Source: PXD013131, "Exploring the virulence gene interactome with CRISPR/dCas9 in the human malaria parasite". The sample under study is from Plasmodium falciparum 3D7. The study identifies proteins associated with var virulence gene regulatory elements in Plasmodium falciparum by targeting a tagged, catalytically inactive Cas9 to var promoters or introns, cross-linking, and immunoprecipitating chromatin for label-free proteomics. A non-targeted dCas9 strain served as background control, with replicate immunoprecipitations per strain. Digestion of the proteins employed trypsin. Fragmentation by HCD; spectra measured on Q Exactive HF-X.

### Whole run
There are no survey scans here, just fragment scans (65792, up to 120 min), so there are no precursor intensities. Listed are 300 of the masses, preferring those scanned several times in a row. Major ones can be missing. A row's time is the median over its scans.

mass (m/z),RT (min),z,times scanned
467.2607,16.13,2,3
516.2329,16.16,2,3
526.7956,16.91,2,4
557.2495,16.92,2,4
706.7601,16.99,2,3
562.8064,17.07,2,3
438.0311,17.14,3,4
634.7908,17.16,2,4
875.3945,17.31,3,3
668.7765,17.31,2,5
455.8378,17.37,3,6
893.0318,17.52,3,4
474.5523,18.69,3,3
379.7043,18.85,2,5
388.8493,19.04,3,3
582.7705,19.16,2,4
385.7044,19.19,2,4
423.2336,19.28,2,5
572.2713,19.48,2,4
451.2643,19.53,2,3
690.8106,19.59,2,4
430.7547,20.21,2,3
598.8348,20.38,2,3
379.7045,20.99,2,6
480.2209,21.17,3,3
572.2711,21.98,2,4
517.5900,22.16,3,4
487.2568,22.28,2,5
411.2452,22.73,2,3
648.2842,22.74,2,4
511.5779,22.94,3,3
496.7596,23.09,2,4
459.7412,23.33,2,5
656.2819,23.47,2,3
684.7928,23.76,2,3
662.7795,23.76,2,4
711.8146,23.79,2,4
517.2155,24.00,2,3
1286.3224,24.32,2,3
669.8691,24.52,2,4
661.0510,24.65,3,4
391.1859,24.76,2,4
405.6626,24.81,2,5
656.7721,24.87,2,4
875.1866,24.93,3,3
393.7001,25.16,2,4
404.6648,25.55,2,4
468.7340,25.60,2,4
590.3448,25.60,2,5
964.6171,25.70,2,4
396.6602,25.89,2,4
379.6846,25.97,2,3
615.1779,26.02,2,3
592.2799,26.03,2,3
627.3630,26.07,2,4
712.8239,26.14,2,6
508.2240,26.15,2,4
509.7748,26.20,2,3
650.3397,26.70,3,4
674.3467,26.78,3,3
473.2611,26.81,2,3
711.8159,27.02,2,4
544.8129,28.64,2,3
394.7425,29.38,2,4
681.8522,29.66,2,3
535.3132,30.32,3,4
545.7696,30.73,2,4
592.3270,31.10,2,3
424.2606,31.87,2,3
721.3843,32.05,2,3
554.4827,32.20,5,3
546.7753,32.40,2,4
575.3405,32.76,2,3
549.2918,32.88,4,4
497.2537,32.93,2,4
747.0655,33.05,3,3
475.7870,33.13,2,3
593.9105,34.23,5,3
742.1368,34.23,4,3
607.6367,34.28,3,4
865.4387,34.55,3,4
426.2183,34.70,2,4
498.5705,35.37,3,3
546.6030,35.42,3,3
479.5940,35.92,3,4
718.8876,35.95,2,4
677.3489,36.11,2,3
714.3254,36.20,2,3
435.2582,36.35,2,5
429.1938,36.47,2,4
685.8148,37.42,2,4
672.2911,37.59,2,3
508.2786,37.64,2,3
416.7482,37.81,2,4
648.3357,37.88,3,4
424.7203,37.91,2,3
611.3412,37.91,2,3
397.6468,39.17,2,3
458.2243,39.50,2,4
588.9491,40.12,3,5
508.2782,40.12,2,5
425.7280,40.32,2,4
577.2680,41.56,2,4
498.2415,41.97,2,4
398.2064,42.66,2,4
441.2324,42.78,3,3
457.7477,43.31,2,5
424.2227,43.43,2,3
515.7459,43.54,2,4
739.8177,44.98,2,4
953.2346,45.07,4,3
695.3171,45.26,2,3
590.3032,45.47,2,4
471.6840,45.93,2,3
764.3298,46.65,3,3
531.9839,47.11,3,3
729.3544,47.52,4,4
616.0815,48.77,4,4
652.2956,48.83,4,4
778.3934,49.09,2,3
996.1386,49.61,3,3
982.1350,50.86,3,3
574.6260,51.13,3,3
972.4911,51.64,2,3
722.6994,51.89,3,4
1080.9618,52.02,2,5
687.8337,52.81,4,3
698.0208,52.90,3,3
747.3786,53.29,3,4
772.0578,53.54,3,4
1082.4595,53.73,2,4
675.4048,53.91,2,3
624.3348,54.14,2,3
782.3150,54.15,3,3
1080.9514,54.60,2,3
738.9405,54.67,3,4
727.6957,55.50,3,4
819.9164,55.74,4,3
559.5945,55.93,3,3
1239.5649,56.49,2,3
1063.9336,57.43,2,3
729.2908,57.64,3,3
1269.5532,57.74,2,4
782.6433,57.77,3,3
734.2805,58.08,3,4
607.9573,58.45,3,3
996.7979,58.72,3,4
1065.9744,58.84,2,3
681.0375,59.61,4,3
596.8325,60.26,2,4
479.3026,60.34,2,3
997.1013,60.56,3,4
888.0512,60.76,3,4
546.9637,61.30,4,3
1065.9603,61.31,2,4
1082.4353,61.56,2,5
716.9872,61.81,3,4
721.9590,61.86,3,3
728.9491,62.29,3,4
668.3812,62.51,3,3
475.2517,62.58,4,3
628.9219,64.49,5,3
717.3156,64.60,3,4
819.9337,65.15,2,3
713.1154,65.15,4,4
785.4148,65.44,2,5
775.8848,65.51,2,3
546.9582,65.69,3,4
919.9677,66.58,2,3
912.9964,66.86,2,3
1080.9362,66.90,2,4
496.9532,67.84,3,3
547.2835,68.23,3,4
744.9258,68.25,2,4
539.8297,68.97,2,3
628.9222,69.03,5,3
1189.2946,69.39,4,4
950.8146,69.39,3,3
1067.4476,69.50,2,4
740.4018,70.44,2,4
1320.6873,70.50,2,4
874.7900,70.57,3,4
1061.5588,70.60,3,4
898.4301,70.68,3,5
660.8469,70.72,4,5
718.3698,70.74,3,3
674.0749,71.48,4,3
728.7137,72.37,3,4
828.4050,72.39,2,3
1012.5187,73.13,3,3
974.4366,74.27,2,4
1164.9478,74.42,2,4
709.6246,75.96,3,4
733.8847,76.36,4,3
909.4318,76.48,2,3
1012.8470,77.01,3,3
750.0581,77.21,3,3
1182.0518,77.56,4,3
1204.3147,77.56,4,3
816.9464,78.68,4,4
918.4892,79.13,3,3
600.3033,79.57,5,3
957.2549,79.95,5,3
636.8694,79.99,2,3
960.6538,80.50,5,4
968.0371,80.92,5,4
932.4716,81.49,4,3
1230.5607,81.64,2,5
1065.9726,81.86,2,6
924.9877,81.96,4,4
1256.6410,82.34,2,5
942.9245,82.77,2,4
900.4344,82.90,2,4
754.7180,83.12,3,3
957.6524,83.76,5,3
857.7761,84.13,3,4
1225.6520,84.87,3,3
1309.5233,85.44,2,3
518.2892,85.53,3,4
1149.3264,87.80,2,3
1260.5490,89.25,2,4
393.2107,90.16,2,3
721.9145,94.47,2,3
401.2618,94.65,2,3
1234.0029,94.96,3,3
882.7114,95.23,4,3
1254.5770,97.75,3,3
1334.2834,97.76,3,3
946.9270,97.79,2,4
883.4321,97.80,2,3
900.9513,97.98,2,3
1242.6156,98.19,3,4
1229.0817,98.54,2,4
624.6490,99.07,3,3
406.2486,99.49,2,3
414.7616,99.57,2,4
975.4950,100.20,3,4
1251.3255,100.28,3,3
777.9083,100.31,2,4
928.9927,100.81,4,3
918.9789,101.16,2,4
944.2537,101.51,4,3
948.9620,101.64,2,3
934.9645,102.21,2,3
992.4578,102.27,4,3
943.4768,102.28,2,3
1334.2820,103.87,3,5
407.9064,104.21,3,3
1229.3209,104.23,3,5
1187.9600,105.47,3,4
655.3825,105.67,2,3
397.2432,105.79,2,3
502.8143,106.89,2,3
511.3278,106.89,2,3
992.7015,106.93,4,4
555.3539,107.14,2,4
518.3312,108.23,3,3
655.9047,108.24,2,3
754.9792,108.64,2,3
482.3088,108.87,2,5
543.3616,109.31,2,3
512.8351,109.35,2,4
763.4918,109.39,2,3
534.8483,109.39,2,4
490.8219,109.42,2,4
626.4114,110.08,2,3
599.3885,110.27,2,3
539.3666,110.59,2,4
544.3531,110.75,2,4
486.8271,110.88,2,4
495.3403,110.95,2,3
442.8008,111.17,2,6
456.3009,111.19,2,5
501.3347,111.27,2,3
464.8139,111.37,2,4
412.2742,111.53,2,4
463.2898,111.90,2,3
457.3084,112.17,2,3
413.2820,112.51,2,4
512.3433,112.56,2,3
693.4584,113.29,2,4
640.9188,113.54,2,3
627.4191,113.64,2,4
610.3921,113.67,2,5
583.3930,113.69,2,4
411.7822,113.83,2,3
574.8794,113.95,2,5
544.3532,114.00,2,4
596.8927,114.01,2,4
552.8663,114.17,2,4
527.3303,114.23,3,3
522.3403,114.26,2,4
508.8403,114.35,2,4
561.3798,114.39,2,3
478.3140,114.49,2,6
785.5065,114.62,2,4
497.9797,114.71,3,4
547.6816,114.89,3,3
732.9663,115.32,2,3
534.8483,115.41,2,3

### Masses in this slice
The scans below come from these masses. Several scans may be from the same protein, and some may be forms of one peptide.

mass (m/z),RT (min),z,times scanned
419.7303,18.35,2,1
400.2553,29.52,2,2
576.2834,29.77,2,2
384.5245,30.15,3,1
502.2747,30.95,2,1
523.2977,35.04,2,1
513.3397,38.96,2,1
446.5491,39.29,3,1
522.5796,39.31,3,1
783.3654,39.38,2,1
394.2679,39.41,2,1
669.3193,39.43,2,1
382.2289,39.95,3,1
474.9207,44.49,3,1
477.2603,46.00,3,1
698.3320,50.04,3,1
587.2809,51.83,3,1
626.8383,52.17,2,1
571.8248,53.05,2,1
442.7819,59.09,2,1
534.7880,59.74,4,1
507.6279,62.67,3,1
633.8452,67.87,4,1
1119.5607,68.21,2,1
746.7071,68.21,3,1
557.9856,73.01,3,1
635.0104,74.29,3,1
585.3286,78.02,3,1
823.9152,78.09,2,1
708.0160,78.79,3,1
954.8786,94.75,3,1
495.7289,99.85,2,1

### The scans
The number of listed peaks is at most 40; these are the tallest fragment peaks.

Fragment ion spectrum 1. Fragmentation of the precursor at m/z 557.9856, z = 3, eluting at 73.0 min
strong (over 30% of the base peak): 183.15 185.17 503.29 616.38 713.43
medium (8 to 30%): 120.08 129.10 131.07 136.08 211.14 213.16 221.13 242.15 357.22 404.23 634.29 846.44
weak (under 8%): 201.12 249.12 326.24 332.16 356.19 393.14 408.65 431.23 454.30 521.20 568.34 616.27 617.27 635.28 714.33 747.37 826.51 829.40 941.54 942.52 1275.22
Match: VILQNYDIPIVQTR
Conf.: almost certain, 99%
Annotated peaks: 404.23 is y3 | 503.29 is y4 | 616.38 is y5 | 713.43 is y6 | 357.22 is y6++ | 826.51 is y7 | 941.54 is y8 | 213.16 is b2 | 326.24 is b3 | 454.30 is b4 | 568.34 is b5 | 846.44 is b7 | 185.17 is a2 | 183.15 is IP-CO internal | 211.14 is IP internal | 242.15 is LQ internal | 356.19 is LQN internal | 393.14 is NYD internal | 521.20 is QNYD internal | 136.08 is Imm-Y

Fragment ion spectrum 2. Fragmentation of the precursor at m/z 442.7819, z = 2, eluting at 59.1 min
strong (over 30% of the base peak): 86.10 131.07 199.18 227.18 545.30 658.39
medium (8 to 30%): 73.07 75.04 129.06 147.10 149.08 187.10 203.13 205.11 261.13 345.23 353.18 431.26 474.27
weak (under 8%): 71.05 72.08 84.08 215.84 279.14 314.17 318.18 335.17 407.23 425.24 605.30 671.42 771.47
Match: LLLAELGR
Conf.: almost certain, 99%
Annotated peaks: 345.23 is y3 | 474.27 is y4 | 545.30 is y5 | 658.39 is y6 | 771.47 is y7 | 227.18 is b2 | 199.18 is a2 | 314.17 is LAE internal | 86.10 is Imm-L/I

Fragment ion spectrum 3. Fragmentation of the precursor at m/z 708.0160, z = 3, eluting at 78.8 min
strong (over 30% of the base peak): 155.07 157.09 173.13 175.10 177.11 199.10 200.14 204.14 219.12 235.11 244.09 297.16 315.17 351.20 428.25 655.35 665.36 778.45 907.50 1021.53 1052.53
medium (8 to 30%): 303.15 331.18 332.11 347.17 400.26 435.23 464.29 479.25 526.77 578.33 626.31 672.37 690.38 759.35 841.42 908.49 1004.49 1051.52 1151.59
Match: VTNLSEDVNENELSNLFGK
Conf.: almost certain, 99%
Annotated peaks: 204.14 is y2 | 351.20 is y3 | 464.29 is y4 | 578.33 is y5 | 665.36 is y6 | 778.45 is y7 | 907.50 is y8 | 1021.53 is y9 | 315.17 is b3 | 428.25 is b4 | 759.35 is b7 | 297.16 is b3-H2O | 626.31 is b6-H2O | 173.13 is a2 | 400.26 is a4 | 244.09 is NE internal | 332.11 is SED internal

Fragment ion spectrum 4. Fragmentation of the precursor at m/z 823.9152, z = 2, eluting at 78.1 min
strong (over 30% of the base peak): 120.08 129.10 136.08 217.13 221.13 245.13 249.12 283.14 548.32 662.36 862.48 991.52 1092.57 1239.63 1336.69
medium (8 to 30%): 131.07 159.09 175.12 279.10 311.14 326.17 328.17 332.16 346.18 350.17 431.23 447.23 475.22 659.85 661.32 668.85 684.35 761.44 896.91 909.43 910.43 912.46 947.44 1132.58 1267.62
Match: FYPFTETVNPYLR
Conf.: almost certain, 99%
Annotated peaks: 175.12 is y1 | 548.32 is y4 | 662.36 is y5 | 761.44 is y6 | 862.48 is y7 | 991.52 is y8 | 1092.57 is y9 | 1239.63 is y10 | 1336.69 is y11 | 668.85 is y11++ | 311.14 is b2 | 659.85 is y11-H2O++ | 283.14 is a2 | 217.13 is PF-CO internal | 221.13 is FT-CO internal | 245.13 is PF internal | 249.12 is FT internal | 328.17 is PFT-H2O internal | 346.18 is PFT internal | 475.22 is PFTE internal | 120.08 is Imm-F | 136.08 is Imm-Y

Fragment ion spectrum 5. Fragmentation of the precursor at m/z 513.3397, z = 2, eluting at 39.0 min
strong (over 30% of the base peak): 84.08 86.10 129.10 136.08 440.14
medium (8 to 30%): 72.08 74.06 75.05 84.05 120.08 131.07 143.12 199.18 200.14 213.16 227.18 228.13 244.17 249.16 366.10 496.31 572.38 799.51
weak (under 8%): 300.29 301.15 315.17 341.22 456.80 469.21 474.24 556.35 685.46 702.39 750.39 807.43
Match: ILNISKLPK
Conf.: almost certain, 99%
Annotated peaks: 244.17 is y2 | 572.38 is y5 | 685.46 is y6 | 799.51 is y7 | 456.80 is y8++ | 227.18 is b2 | 341.22 is b3 | 129.10 is y1-H2O | 199.18 is a2 | 315.17 is NIS internal | 84.08 is Imm-K-NH3 | 86.10 is Imm-L/I

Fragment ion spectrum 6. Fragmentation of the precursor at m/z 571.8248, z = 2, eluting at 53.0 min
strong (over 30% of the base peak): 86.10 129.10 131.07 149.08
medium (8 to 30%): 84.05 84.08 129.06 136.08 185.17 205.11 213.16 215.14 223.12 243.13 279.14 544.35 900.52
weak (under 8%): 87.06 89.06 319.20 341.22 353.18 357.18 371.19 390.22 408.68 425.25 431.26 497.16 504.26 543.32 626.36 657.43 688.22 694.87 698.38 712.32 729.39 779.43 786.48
Match: LENEIINIGK
Conf.: almost certain, 99%
Annotated peaks: 431.26 is y4 | 544.35 is y5 | 657.43 is y6 | 786.48 is y7 | 900.52 is y8 | 243.13 is b2 | 357.18 is b3 | 129.10 is y1-H2O | 215.14 is a2 | 341.22 is IIN internal | 84.05 is Imm-E-H2O | 84.08 is Imm-K-NH3 | 86.10 is Imm-L/I | 87.06 is Imm-N

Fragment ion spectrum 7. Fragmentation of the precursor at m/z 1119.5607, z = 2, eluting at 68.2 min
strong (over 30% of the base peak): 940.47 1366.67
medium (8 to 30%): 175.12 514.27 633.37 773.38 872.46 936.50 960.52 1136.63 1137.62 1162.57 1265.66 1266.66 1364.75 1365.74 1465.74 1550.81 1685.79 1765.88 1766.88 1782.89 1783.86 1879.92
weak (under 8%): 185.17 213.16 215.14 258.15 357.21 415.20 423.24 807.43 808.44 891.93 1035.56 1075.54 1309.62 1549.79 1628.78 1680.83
Match: ITGSPPGYVGFSDSGQLTEAVR
Conf.: almost certain, 99%
Annotated peaks: 175.12 is y1 | 960.52 is y9 | 1075.54 is y10 | 1162.57 is y11 | 1309.62 is y12 | 1366.67 is y13 | 1465.74 is y14 | 1628.78 is y15 | 1685.79 is y16 | 1782.89 is y17 | 891.93 is y17++ | 1879.92 is y18 | 940.47 is y18++ | 215.14 is b2 | 773.38 is b8 | 872.46 is b9 | 415.20 is PPGY internal | 514.27 is PPGYV internal

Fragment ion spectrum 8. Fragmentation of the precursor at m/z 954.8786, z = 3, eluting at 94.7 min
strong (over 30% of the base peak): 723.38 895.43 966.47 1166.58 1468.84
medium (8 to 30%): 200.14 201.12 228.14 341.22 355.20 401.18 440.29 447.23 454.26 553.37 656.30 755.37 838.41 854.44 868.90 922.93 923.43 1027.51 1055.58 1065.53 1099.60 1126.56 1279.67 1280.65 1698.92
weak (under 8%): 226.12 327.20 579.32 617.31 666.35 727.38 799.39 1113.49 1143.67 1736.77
Match: NIIVLLSPQSVTEPLDTANEIINLKK
Conf.: highly likely, 90%
Annotated peaks: 1143.67 is y10 | 1468.84 is y13 | 1698.92 is y15 | 1055.58 is y19++ | 228.14 is b2 | 341.22 is b3 | 440.29 is b4 | 553.37 is b5 | 200.14 is a2

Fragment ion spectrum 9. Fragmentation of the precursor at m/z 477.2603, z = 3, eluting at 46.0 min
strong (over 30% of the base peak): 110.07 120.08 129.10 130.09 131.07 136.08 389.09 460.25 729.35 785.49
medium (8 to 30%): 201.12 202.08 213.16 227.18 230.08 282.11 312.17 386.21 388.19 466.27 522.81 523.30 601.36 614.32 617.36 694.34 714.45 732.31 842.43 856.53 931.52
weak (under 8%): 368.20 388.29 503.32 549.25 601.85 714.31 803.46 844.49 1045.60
Match: NDGVLSNLNDKLK
Conf.: almost certain, 99%
Annotated peaks: 388.29 is y3 | 503.32 is y4 | 617.36 is y5 | 844.49 is y7 | 931.52 is y8 | 466.27 is y8++ | 522.81 is y9++ | 230.08 is b2 | 129.10 is y1-H2O | 130.09 is y1-NH3 | 202.08 is a2

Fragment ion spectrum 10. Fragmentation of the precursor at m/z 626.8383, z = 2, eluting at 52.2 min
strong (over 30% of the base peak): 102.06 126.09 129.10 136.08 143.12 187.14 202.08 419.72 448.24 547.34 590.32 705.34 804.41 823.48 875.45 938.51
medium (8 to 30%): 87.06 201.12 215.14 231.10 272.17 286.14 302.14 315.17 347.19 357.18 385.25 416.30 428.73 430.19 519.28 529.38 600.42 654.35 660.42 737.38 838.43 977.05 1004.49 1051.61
Match: NSLDYIFKPR
Conf.: almost certain, 99%
Annotated peaks: 272.17 is y2 | 547.34 is y4 | 660.42 is y5 | 823.48 is y6 | 938.51 is y7 | 1051.61 is y8 | 202.08 is b2 | 315.17 is b3 | 430.19 is b4 | 87.06 is a1 | 136.08 is Imm-Y

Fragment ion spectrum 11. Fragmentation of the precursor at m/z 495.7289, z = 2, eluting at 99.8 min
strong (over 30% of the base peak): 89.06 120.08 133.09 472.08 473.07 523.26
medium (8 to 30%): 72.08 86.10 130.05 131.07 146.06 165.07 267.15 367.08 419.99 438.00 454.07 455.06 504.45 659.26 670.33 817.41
Match: (+42.01)-MFFNFSR
Conf.: almost certain, 98%
Annotated peaks: 523.26 is y4 | 670.33 is y5 | 817.41 is y6 | 146.06 is a1 | 120.08 is Imm-F

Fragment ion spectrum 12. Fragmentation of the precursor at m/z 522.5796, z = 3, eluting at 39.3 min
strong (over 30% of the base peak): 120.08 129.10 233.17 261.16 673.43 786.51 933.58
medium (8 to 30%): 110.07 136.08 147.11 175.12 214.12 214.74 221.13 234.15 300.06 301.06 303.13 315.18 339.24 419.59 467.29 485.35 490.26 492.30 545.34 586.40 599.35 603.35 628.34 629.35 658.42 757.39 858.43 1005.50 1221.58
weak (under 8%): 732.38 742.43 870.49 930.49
Match: VNMSEFTEAHSVSK
Conf.: almost certain, 99%
Annotated peaks: 147.11 is y1 | 234.15 is y2 | 628.34 is y6 | 757.39 is y7 | 858.43 is y8 | 1005.50 is y9 | 1221.58 is y11 | 214.12 is b2 | 129.10 is y1-H2O | 110.07 is Imm-H | 120.08 is Imm-F

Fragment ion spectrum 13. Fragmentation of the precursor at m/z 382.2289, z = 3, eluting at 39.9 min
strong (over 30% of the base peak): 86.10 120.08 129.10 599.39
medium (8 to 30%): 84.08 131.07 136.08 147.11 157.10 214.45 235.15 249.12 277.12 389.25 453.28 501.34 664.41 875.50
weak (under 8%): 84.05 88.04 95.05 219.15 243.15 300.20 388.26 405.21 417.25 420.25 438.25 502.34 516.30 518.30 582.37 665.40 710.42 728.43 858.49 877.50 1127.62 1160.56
Match: IGVFEPLNKK
Conf.: almost certain, 99%
Annotated peaks: 147.11 is y1 | 389.25 is y3 | 502.34 is y4 | 599.39 is y5 | 300.20 is y5++ | 728.43 is y6 | 875.50 is y7 | 438.25 is y7++ | 516.30 is y9++ | 417.25 is b4 | 129.10 is y1-H2O | 582.37 is y5-NH3 | 710.42 is y6-H2O | 858.49 is y7-NH3 | 157.10 is GV internal | 243.15 is NK internal | 249.12 is FE-CO internal | 277.12 is FE internal | 453.28 is PLNK internal | 84.05 is Imm-E-H2O | 84.08 is Imm-K-NH3 | 86.10 is Imm-L/I | 120.08 is Imm-F

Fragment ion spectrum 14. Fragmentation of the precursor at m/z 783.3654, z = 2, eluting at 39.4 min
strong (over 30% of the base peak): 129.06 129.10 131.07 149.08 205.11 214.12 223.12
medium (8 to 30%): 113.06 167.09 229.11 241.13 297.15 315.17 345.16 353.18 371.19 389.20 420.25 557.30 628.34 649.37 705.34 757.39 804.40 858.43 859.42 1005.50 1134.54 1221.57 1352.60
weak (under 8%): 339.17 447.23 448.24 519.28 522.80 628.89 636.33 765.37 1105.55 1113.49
Same neutral mass as scan 12, at another charge and at about the same time. Shared peaks include that scan's b2, y6, y7, y8, y9 and y11.
Match: VNMSEFTEAHSVSK
Conf.: almost certain, 99%
Annotated peaks: 420.25 is y4 | 557.30 is y5 | 628.34 is y6 | 757.39 is y7 | 858.43 is y8 | 1005.50 is y9 | 1134.54 is y10 | 1221.57 is y11 | 214.12 is b2 | 345.16 is b3 | 129.10 is y1-H2O

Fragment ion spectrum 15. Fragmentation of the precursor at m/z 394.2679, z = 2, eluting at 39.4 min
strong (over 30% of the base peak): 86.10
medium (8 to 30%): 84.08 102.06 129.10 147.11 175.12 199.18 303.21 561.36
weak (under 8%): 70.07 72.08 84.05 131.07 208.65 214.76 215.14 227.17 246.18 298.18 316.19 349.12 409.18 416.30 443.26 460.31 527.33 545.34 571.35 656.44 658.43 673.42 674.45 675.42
Match: LITTIVK
Conf.: almost certain, 98%
Annotated peaks: 147.11 is y1 | 246.18 is y2 | 460.31 is y4 | 561.36 is y5 | 674.45 is y6 | 227.17 is b2 | 129.10 is y1-H2O | 656.44 is y6-H2O | 199.18 is a2 | 215.14 is IT internal | 298.18 is ITT-H2O internal | 316.19 is ITT internal | 72.08 is Imm-V | 84.08 is Imm-K-NH3 | 86.10 is Imm-L/I

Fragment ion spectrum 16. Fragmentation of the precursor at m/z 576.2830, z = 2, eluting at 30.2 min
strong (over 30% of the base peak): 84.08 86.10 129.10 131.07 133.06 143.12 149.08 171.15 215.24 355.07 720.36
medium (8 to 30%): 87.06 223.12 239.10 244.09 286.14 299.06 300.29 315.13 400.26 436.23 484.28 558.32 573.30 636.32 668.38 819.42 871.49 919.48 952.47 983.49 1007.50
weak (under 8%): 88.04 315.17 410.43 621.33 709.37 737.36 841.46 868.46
Match: SGSTVFHNFR
Conf.: highly likely, 90%
Annotated peaks: 436.23 is y3 | 573.30 is y4 | 720.36 is y5 | 819.42 is y6 | 1007.50 is y8 | 315.13 is b4-H2O | 87.06 is Imm-N

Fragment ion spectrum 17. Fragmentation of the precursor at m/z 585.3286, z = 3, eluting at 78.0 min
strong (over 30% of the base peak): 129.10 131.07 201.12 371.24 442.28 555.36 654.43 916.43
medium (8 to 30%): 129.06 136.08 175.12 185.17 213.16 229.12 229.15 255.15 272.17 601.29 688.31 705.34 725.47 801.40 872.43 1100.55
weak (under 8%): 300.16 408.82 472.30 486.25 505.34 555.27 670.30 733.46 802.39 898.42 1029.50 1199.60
Match: DIKEDSIDLAVIAVPR
Conf.: almost certain, 99%
Annotated peaks: 175.12 is y1 | 272.17 is y2 | 371.24 is y3 | 442.28 is y4 | 555.36 is y5 | 654.43 is y6 | 725.47 is y7 | 229.12 is b2 | 486.25 is b4 | 601.29 is b5 | 688.31 is b6 | 801.40 is b7 | 916.43 is b8 | 1029.50 is b9 | 1100.55 is b10 | 1199.60 is b11 | 255.15 is y2-NH3 | 670.30 is b6-H2O | 898.42 is b8-H2O | 201.12 is a2 | 185.17 is VI-CO internal | 213.16 is VI internal | 300.16 is DLA internal

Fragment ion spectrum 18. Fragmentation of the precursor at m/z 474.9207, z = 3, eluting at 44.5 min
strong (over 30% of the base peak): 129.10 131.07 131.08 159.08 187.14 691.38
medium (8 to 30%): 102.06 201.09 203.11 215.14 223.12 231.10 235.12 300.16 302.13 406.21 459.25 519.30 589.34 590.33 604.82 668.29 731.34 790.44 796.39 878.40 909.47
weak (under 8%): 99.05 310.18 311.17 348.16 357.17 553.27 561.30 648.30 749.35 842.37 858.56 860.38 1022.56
Match: TIDAIIKDDQYK
Conf.: almost certain, 99%
Annotated peaks: 310.18 is y2 | 553.27 is y4 | 668.29 is y5 | 796.39 is y6 | 909.47 is y7 | 1022.56 is y8 | 604.82 is y10++ | 215.14 is b2 | 129.10 is y1-H2O | 187.14 is a2 | 300.16 is IDA internal

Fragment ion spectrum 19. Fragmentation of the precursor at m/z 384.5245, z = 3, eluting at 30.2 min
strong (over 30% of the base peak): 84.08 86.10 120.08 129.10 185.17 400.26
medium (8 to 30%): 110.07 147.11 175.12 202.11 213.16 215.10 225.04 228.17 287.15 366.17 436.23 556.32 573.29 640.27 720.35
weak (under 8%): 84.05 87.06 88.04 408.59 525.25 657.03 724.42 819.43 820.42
Same neutral mass as scan 16, in a different charge state and at about the same time. Shared peaks include scan 16's y3, y4, y5 and y6.
Match: SGSTVFHNFR
Conf.: almost certain, 99%
Annotated peaks: 175.12 is y1 | 436.23 is y3 | 573.29 is y4 | 287.15 is y4++ | 720.35 is y5 | 819.43 is y6 | 87.06 is Imm-N | 110.07 is Imm-H | 120.08 is Imm-F

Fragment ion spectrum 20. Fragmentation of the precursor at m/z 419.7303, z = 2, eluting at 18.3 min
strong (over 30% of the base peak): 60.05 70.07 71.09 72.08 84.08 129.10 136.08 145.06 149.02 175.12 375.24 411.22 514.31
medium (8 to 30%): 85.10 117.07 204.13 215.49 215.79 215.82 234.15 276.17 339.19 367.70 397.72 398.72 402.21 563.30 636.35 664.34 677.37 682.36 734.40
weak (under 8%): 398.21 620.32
Match: SGYRVTR
Conf.: highly likely, 95%
Annotated peaks: 175.12 is y1 | 276.17 is y2 | 375.24 is y3 | 145.06 is b2 | 563.30 is b5 | 664.34 is b6 | 514.31 is y4-NH3 | 677.37 is y5-NH3 | 339.19 is y5-NH3++ | 734.40 is y6-NH3 | 367.70 is y6-NH3++ | 60.05 is a1 | 117.07 is a2 | 636.35 is a6 | 411.22 is precursor-NH3++ | 72.08 is Imm-V | 136.08 is Imm-Y

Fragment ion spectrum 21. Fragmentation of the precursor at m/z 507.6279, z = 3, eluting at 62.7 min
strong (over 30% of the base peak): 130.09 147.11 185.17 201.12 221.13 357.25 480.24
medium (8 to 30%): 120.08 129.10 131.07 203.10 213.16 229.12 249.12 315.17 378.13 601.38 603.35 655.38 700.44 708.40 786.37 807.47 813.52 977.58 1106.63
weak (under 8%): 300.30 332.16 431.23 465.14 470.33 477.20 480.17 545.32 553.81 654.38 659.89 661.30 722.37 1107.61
Match: TTIVEGLVYRIEK
Conf.: almost certain, 99%
Annotated peaks: 147.11 is y1 | 708.40 is y5 | 807.47 is y6 | 977.58 is y8 | 1106.63 is y9 | 553.81 is y9++ | 603.35 is y10++ | 659.89 is y11++ | 203.10 is b2 | 129.10 is y1-H2O | 130.09 is y1-NH3

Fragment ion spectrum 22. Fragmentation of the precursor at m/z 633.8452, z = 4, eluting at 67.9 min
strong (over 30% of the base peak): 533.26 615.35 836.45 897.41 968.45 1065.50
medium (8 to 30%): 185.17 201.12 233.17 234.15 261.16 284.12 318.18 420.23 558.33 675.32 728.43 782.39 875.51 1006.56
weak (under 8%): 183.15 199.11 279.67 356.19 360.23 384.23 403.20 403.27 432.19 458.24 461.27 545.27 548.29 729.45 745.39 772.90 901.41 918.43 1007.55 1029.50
Match: AATGMKDPEKPIGTFLFLGPTGVGK
Conf.: highly likely, 90%
Annotated peaks: 360.23 is y4 | 461.27 is y5 | 558.33 is y6 | 279.67 is y6++ | 615.35 is y7 | 728.43 is y8 | 875.51 is y9 | 432.19 is b5 | 675.32 is b7 | 901.41 is b9 | 1029.50 is b10 | 772.90 is b15++ | 318.18 is FLG internal

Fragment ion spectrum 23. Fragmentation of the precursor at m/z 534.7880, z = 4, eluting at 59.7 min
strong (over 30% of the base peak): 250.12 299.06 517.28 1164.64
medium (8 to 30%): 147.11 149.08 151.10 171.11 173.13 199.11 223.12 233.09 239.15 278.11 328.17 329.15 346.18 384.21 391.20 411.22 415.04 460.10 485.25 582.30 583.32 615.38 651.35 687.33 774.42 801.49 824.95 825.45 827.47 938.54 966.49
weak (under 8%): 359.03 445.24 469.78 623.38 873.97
Match: NYIPTFVHPEHSVQNLLK
Conf.: almost certain, 99%
Annotated peaks: 147.11 is y1 | 615.38 is y5 | 801.49 is y7 | 469.78 is y8++ | 1164.64 is y10 | 651.35 is y11++ | 774.42 is y13++ | 824.95 is y14++ | 278.11 is b2 | 391.20 is b3 | 250.12 is a2 | 328.17 is PTF-H2O internal | 346.18 is PTF internal | 384.21 is FVH internal | 445.24 is PTFV internal | 485.25 is TFVH internal | 582.30 is PTFVH internal

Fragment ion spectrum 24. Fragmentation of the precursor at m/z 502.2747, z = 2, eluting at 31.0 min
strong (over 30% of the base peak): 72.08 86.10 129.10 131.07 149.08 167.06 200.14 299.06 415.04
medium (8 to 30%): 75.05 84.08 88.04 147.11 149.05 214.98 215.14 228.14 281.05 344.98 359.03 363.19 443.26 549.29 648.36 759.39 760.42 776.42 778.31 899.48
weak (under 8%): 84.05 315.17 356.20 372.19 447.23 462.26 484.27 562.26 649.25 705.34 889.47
Match: NIQVSVSEK
Conf.: almost certain, 99%
Annotated peaks: 147.11 is y1 | 363.19 is y3 | 462.26 is y4 | 549.29 is y5 | 648.36 is y6 | 776.42 is y7 | 228.14 is b2 | 356.20 is b3 | 129.10 is y1-H2O | 759.39 is y7-NH3 | 200.14 is a2 | 315.17 is QVS internal | 72.08 is Imm-V | 84.05 is Imm-E-H2O | 84.08 is Imm-K-NH3 | 86.10 is Imm-L/I

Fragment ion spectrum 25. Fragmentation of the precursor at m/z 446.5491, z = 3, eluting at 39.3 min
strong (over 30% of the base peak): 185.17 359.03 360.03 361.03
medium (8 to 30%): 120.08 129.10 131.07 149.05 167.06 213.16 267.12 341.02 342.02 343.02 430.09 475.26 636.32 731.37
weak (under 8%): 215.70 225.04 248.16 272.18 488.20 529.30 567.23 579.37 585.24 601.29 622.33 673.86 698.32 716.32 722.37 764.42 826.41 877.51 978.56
Match: KEDDLDFSNVR
Conf.: highly likely, 90%
Annotated peaks: 475.26 is y4 | 622.33 is y5 | 488.20 is b4 | 601.29 is b5 | 716.32 is b6 | 120.08 is Imm-F

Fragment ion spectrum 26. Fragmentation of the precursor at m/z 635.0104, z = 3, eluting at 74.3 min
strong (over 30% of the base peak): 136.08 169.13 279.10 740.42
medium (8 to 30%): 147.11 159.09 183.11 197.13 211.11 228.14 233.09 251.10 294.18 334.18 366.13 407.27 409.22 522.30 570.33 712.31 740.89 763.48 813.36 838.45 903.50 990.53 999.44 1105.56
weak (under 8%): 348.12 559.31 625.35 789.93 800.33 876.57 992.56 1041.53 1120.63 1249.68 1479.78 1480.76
Match: LNPVTEEEDLKIIFSR
Conf.: almost certain, 99%
Annotated peaks: 409.22 is y3 | 522.30 is y4 | 763.48 is y6 | 876.57 is y7 | 1120.63 is y9 | 1249.68 is y10 | 625.35 is y10++ | 1479.78 is y12 | 789.93 is y13++ | 838.45 is y14++ | 559.31 is y14+++ | 228.14 is b2 | 211.11 is b2-NH3
Likely co-fragmented peptide: YDSYGLYIFK, charge 2, m/z 634.81; its peaks: 147.11 is y1 | 279.10 is b2 | 294.18 is y2 | 366.13 is b3 | 407.27 is y3 | 570.33 is y4 | 903.50 is y7 | 990.53 is y8 | 1105.56 is y9

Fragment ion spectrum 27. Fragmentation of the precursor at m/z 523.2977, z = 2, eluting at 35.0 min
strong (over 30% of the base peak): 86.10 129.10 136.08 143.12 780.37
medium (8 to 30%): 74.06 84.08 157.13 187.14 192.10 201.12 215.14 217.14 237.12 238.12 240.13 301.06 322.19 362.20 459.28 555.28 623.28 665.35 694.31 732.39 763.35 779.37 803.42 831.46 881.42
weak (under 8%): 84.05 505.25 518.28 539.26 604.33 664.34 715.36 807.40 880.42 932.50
Match: ITVQEISQK
Conf.: almost certain, 99%
Annotated peaks: 362.20 is y3 | 604.33 is y5 | 732.39 is y6 | 831.46 is y7 | 932.50 is y8 | 215.14 is b2 | 129.10 is y1-H2O | 715.36 is y6-NH3 | 187.14 is a2 | 74.06 is Imm-T | 84.05 is Imm-E-H2O | 84.08 is Imm-K-NH3 | 86.10 is Imm-L/I

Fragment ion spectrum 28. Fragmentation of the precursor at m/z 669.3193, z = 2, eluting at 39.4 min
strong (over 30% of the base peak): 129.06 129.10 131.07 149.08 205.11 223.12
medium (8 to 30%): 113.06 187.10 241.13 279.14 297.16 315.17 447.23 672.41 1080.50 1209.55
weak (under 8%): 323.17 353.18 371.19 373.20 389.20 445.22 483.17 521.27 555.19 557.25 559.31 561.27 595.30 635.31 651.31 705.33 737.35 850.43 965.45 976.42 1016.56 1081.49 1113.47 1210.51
Match: KEDDLDFSNVR
Conf.: highly likely, 90%
Annotated peaks: 737.35 is y6 | 850.43 is y7 | 965.45 is y8 | 1080.50 is y9 | 1209.55 is y10

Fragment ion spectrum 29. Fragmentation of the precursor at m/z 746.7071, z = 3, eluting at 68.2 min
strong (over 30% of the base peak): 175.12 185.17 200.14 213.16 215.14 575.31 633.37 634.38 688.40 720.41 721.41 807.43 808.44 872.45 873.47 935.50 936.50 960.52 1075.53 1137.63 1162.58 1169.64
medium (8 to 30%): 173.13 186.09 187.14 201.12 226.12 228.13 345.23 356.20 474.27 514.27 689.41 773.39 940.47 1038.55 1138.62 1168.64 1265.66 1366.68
Same neutral mass as scan 7, in a different charge state and at about the same time. The peaks in common include scan 7's b8, b9, y1, y9, y10, y11, y13 and y18++.
Match: ITGSPPGYVGFSDSGQLTEAVR
Conf.: almost certain, 99%
Annotated peaks: 175.12 is y1 | 345.23 is y3 | 474.27 is y4 | 575.31 is y5 | 688.40 is y6 | 873.47 is y8 | 960.52 is y9 | 1075.53 is y10 | 1162.58 is y11 | 1366.68 is y13 | 940.47 is y18++ | 215.14 is b2 | 773.39 is b8 | 872.45 is b9 | 187.14 is a2 | 186.09 is GQ internal | 514.27 is PPGYV internal

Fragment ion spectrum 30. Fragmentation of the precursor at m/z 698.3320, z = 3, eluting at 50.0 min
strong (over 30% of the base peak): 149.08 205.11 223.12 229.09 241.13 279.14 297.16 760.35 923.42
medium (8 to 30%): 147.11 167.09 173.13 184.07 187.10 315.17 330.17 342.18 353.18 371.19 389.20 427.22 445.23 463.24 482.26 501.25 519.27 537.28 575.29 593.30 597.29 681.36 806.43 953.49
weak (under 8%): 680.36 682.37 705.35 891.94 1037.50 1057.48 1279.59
Match: NNITDKQENIYYDTFSK
Conf.: almost certain, 99%
Annotated peaks: 147.11 is y1 | 482.26 is y4 | 597.29 is y5 | 760.35 is y6 | 923.42 is y7 | 1279.59 is y10 | 229.09 is b2 | 342.18 is b3

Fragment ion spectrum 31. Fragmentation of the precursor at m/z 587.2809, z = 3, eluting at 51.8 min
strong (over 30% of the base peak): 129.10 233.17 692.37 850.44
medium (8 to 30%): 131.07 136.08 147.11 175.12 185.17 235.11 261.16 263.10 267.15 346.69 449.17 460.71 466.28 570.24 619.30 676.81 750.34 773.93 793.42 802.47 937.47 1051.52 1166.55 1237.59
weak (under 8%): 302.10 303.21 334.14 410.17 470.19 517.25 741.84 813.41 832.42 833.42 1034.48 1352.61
Match: LFFDADNSGTPEYKR
Conf.: almost certain, 99%
Annotated peaks: 175.12 is y1 | 303.21 is y2 | 466.28 is y3 | 692.37 is y5 | 346.69 is y5++ | 793.42 is y6 | 850.44 is y7 | 937.47 is y8 | 1051.52 is y9 | 1166.55 is y10 | 1237.59 is y11 | 619.30 is y11++ | 1352.61 is y12 | 676.81 is y12++ | 750.34 is y13++ | 261.16 is b2 | 832.42 is y7-H2O | 833.42 is y7-NH3 | 517.25 is y9-H2O++ | 233.17 is a2 | 235.11 is FD-CO internal | 263.10 is FD internal | 302.10 is DAD internal | 334.14 is FDA internal | 410.17 is FFD internal | 449.17 is FDAD internal | 136.08 is Imm-Y

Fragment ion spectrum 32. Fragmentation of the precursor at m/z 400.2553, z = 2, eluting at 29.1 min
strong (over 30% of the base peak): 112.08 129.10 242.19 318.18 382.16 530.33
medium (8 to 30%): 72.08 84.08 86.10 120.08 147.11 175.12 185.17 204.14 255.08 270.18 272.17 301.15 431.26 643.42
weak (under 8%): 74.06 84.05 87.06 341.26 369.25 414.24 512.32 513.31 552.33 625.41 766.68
Match: VGLVNAVK
Conf.: highly likely, 85%
Annotated peaks: 147.11 is y1 | 431.26 is y4 | 530.33 is y5 | 643.42 is y6 | 270.18 is b3 | 369.25 is b4 | 414.24 is y4-NH3 | 513.31 is y5-NH3 | 129.10 is a2 | 242.19 is a3 | 341.26 is a4 | 72.08 is Imm-V | 84.08 is Imm-K-NH3 | 86.10 is Imm-L/I | 87.06 is Imm-N

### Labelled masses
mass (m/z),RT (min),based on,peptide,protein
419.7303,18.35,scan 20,SGYRVTR,"60S ribosomal protein L11a, putative (Q8IBQ6)"
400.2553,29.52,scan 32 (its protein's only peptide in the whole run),VGLVNAVK,Rifin (Q8IEU8) (rests on one peptide)
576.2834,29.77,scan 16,SGSTVFHNFR,Ring-infected erythrocyte surface antigen (Q8I0U6)
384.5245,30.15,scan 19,SGSTVFHNFR,Ring-infected erythrocyte surface antigen (Q8I0U6)
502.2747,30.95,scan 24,NIQVSVSEK,Heat shock protein 101 (Q8IIJ8)
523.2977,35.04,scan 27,ITVQEISQK,DNA-directed RNA polymerase subunit beta (O96236)
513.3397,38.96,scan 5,ILNISKLPK,GTP cyclohydrolase 1 (Q8I5H7)
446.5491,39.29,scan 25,KEDDLDFSNVR,PF11_0207
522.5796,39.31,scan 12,VNMSEFTEAHSVSK,Heat shock protein 101 (Q8IIJ8)
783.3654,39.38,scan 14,VNMSEFTEAHSVSK,Heat shock protein 101 (Q8IIJ8)
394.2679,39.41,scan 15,LITTIVK,"Succinyl-CoA ligase, putative (Q8IL89)"
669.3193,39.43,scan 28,KEDDLDFSNVR,PF11_0207
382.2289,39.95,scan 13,IGVFEPLNKK,Heat shock protein 101 (Q8IIJ8)
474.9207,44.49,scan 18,TIDAIIKDDQYK,"Succinyl-CoA ligase, putative (Q8IL89)"
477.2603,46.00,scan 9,NDGVLSNLNDKLK,"Succinyl-CoA ligase, putative (Q8IL89)"
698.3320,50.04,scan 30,NNITDKQENIYYDTFSK,"Succinyl-CoA ligase, putative (Q8IL89)"
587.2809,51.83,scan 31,LFFDADNSGTPEYKR,Heat shock protein 101 (Q8IIJ8)
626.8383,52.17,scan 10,NSLDYIFKPR,"Succinyl-CoA ligase, putative (Q8IL89)"
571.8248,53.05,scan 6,LENEIINIGK,"Succinyl-CoA ligase, putative (Q8IL89)"
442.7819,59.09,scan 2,LLLAELGR,DNA-directed RNA polymerase subunit beta (O96236)
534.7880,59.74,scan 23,NYIPTFVHPEHSVQNLLK,"Succinyl-CoA ligase, putative (Q8IL89)"
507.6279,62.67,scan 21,TTIVEGLVYRIEK,Heat shock protein 101 (Q8IIJ8)
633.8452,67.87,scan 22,AATGMKDPEKPIGTFLFLGPTGVGK,Heat shock protein 101 (Q8IIJ8)
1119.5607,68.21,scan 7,ITGSPPGYVGFSDSGQLTEAVR,Heat shock protein 101 (Q8IIJ8)
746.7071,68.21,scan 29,ITGSPPGYVGFSDSGQLTEAVR,Heat shock protein 101 (Q8IIJ8)
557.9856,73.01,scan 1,VILQNYDIPIVQTR,"Succinyl-CoA ligase, putative (Q8IL89)"
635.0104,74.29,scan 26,LNPVTEEEDLKIIFSR,peptidylprolyl isomerase (Q8IAW1)
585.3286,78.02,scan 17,DIKEDSIDLAVIAVPR,"Succinyl-CoA ligase, putative (Q8IL89)"
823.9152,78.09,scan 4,FYPFTETVNPYLR,PF14_0013
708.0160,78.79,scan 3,VTNLSEDVNENELSNLFGK,Eukaryotic translation initiation factor 3 subunit G (Q8IAZ3)
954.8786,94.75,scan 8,NIIVLLSPQSVTEPLDTANEIINLKK,"Succinyl-CoA ligase, putative (Q8IL89)"
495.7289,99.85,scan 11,(+42.01)-MFFNFSR,peptidylprolyl isomerase (Q8IAW1)

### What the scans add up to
- Scans 1, 6, 8, 9, 10, 15, 17, 18, 23 and 30: 10 peptides of Succinyl-CoA ligase, putative (PF3D7_1437700, Q8IL89). These scans cover residues 35-44, 96-111, 146-155, 355-367, 398-435, 464-481, 556-569, 721-727 and 766-782 of its 973 residues.
- Scans 2 and 27: 2 peptides of DNA-directed RNA polymerase subunit beta (PF3D7_0215700, O96236). These scans cover residues 390-397 and 1170-1178 of its 1340 residues.
- Scans 7, 12, 13, 14, 21, 22, 24, 29 and 31: 7 peptides of Heat shock protein 101 (PF3D7_1116800, Q8IIJ8). These scans cover residues 242-254, 620-644, 665-700, 762-776, 804-813 and 834-842 of its 906 residues.
- Scans 11 and 26: 2 peptides of peptidylprolyl isomerase (PF3D7_0812500, Q8IAW1). These scans cover residues 1-7 and 184-199 of its 958 residues.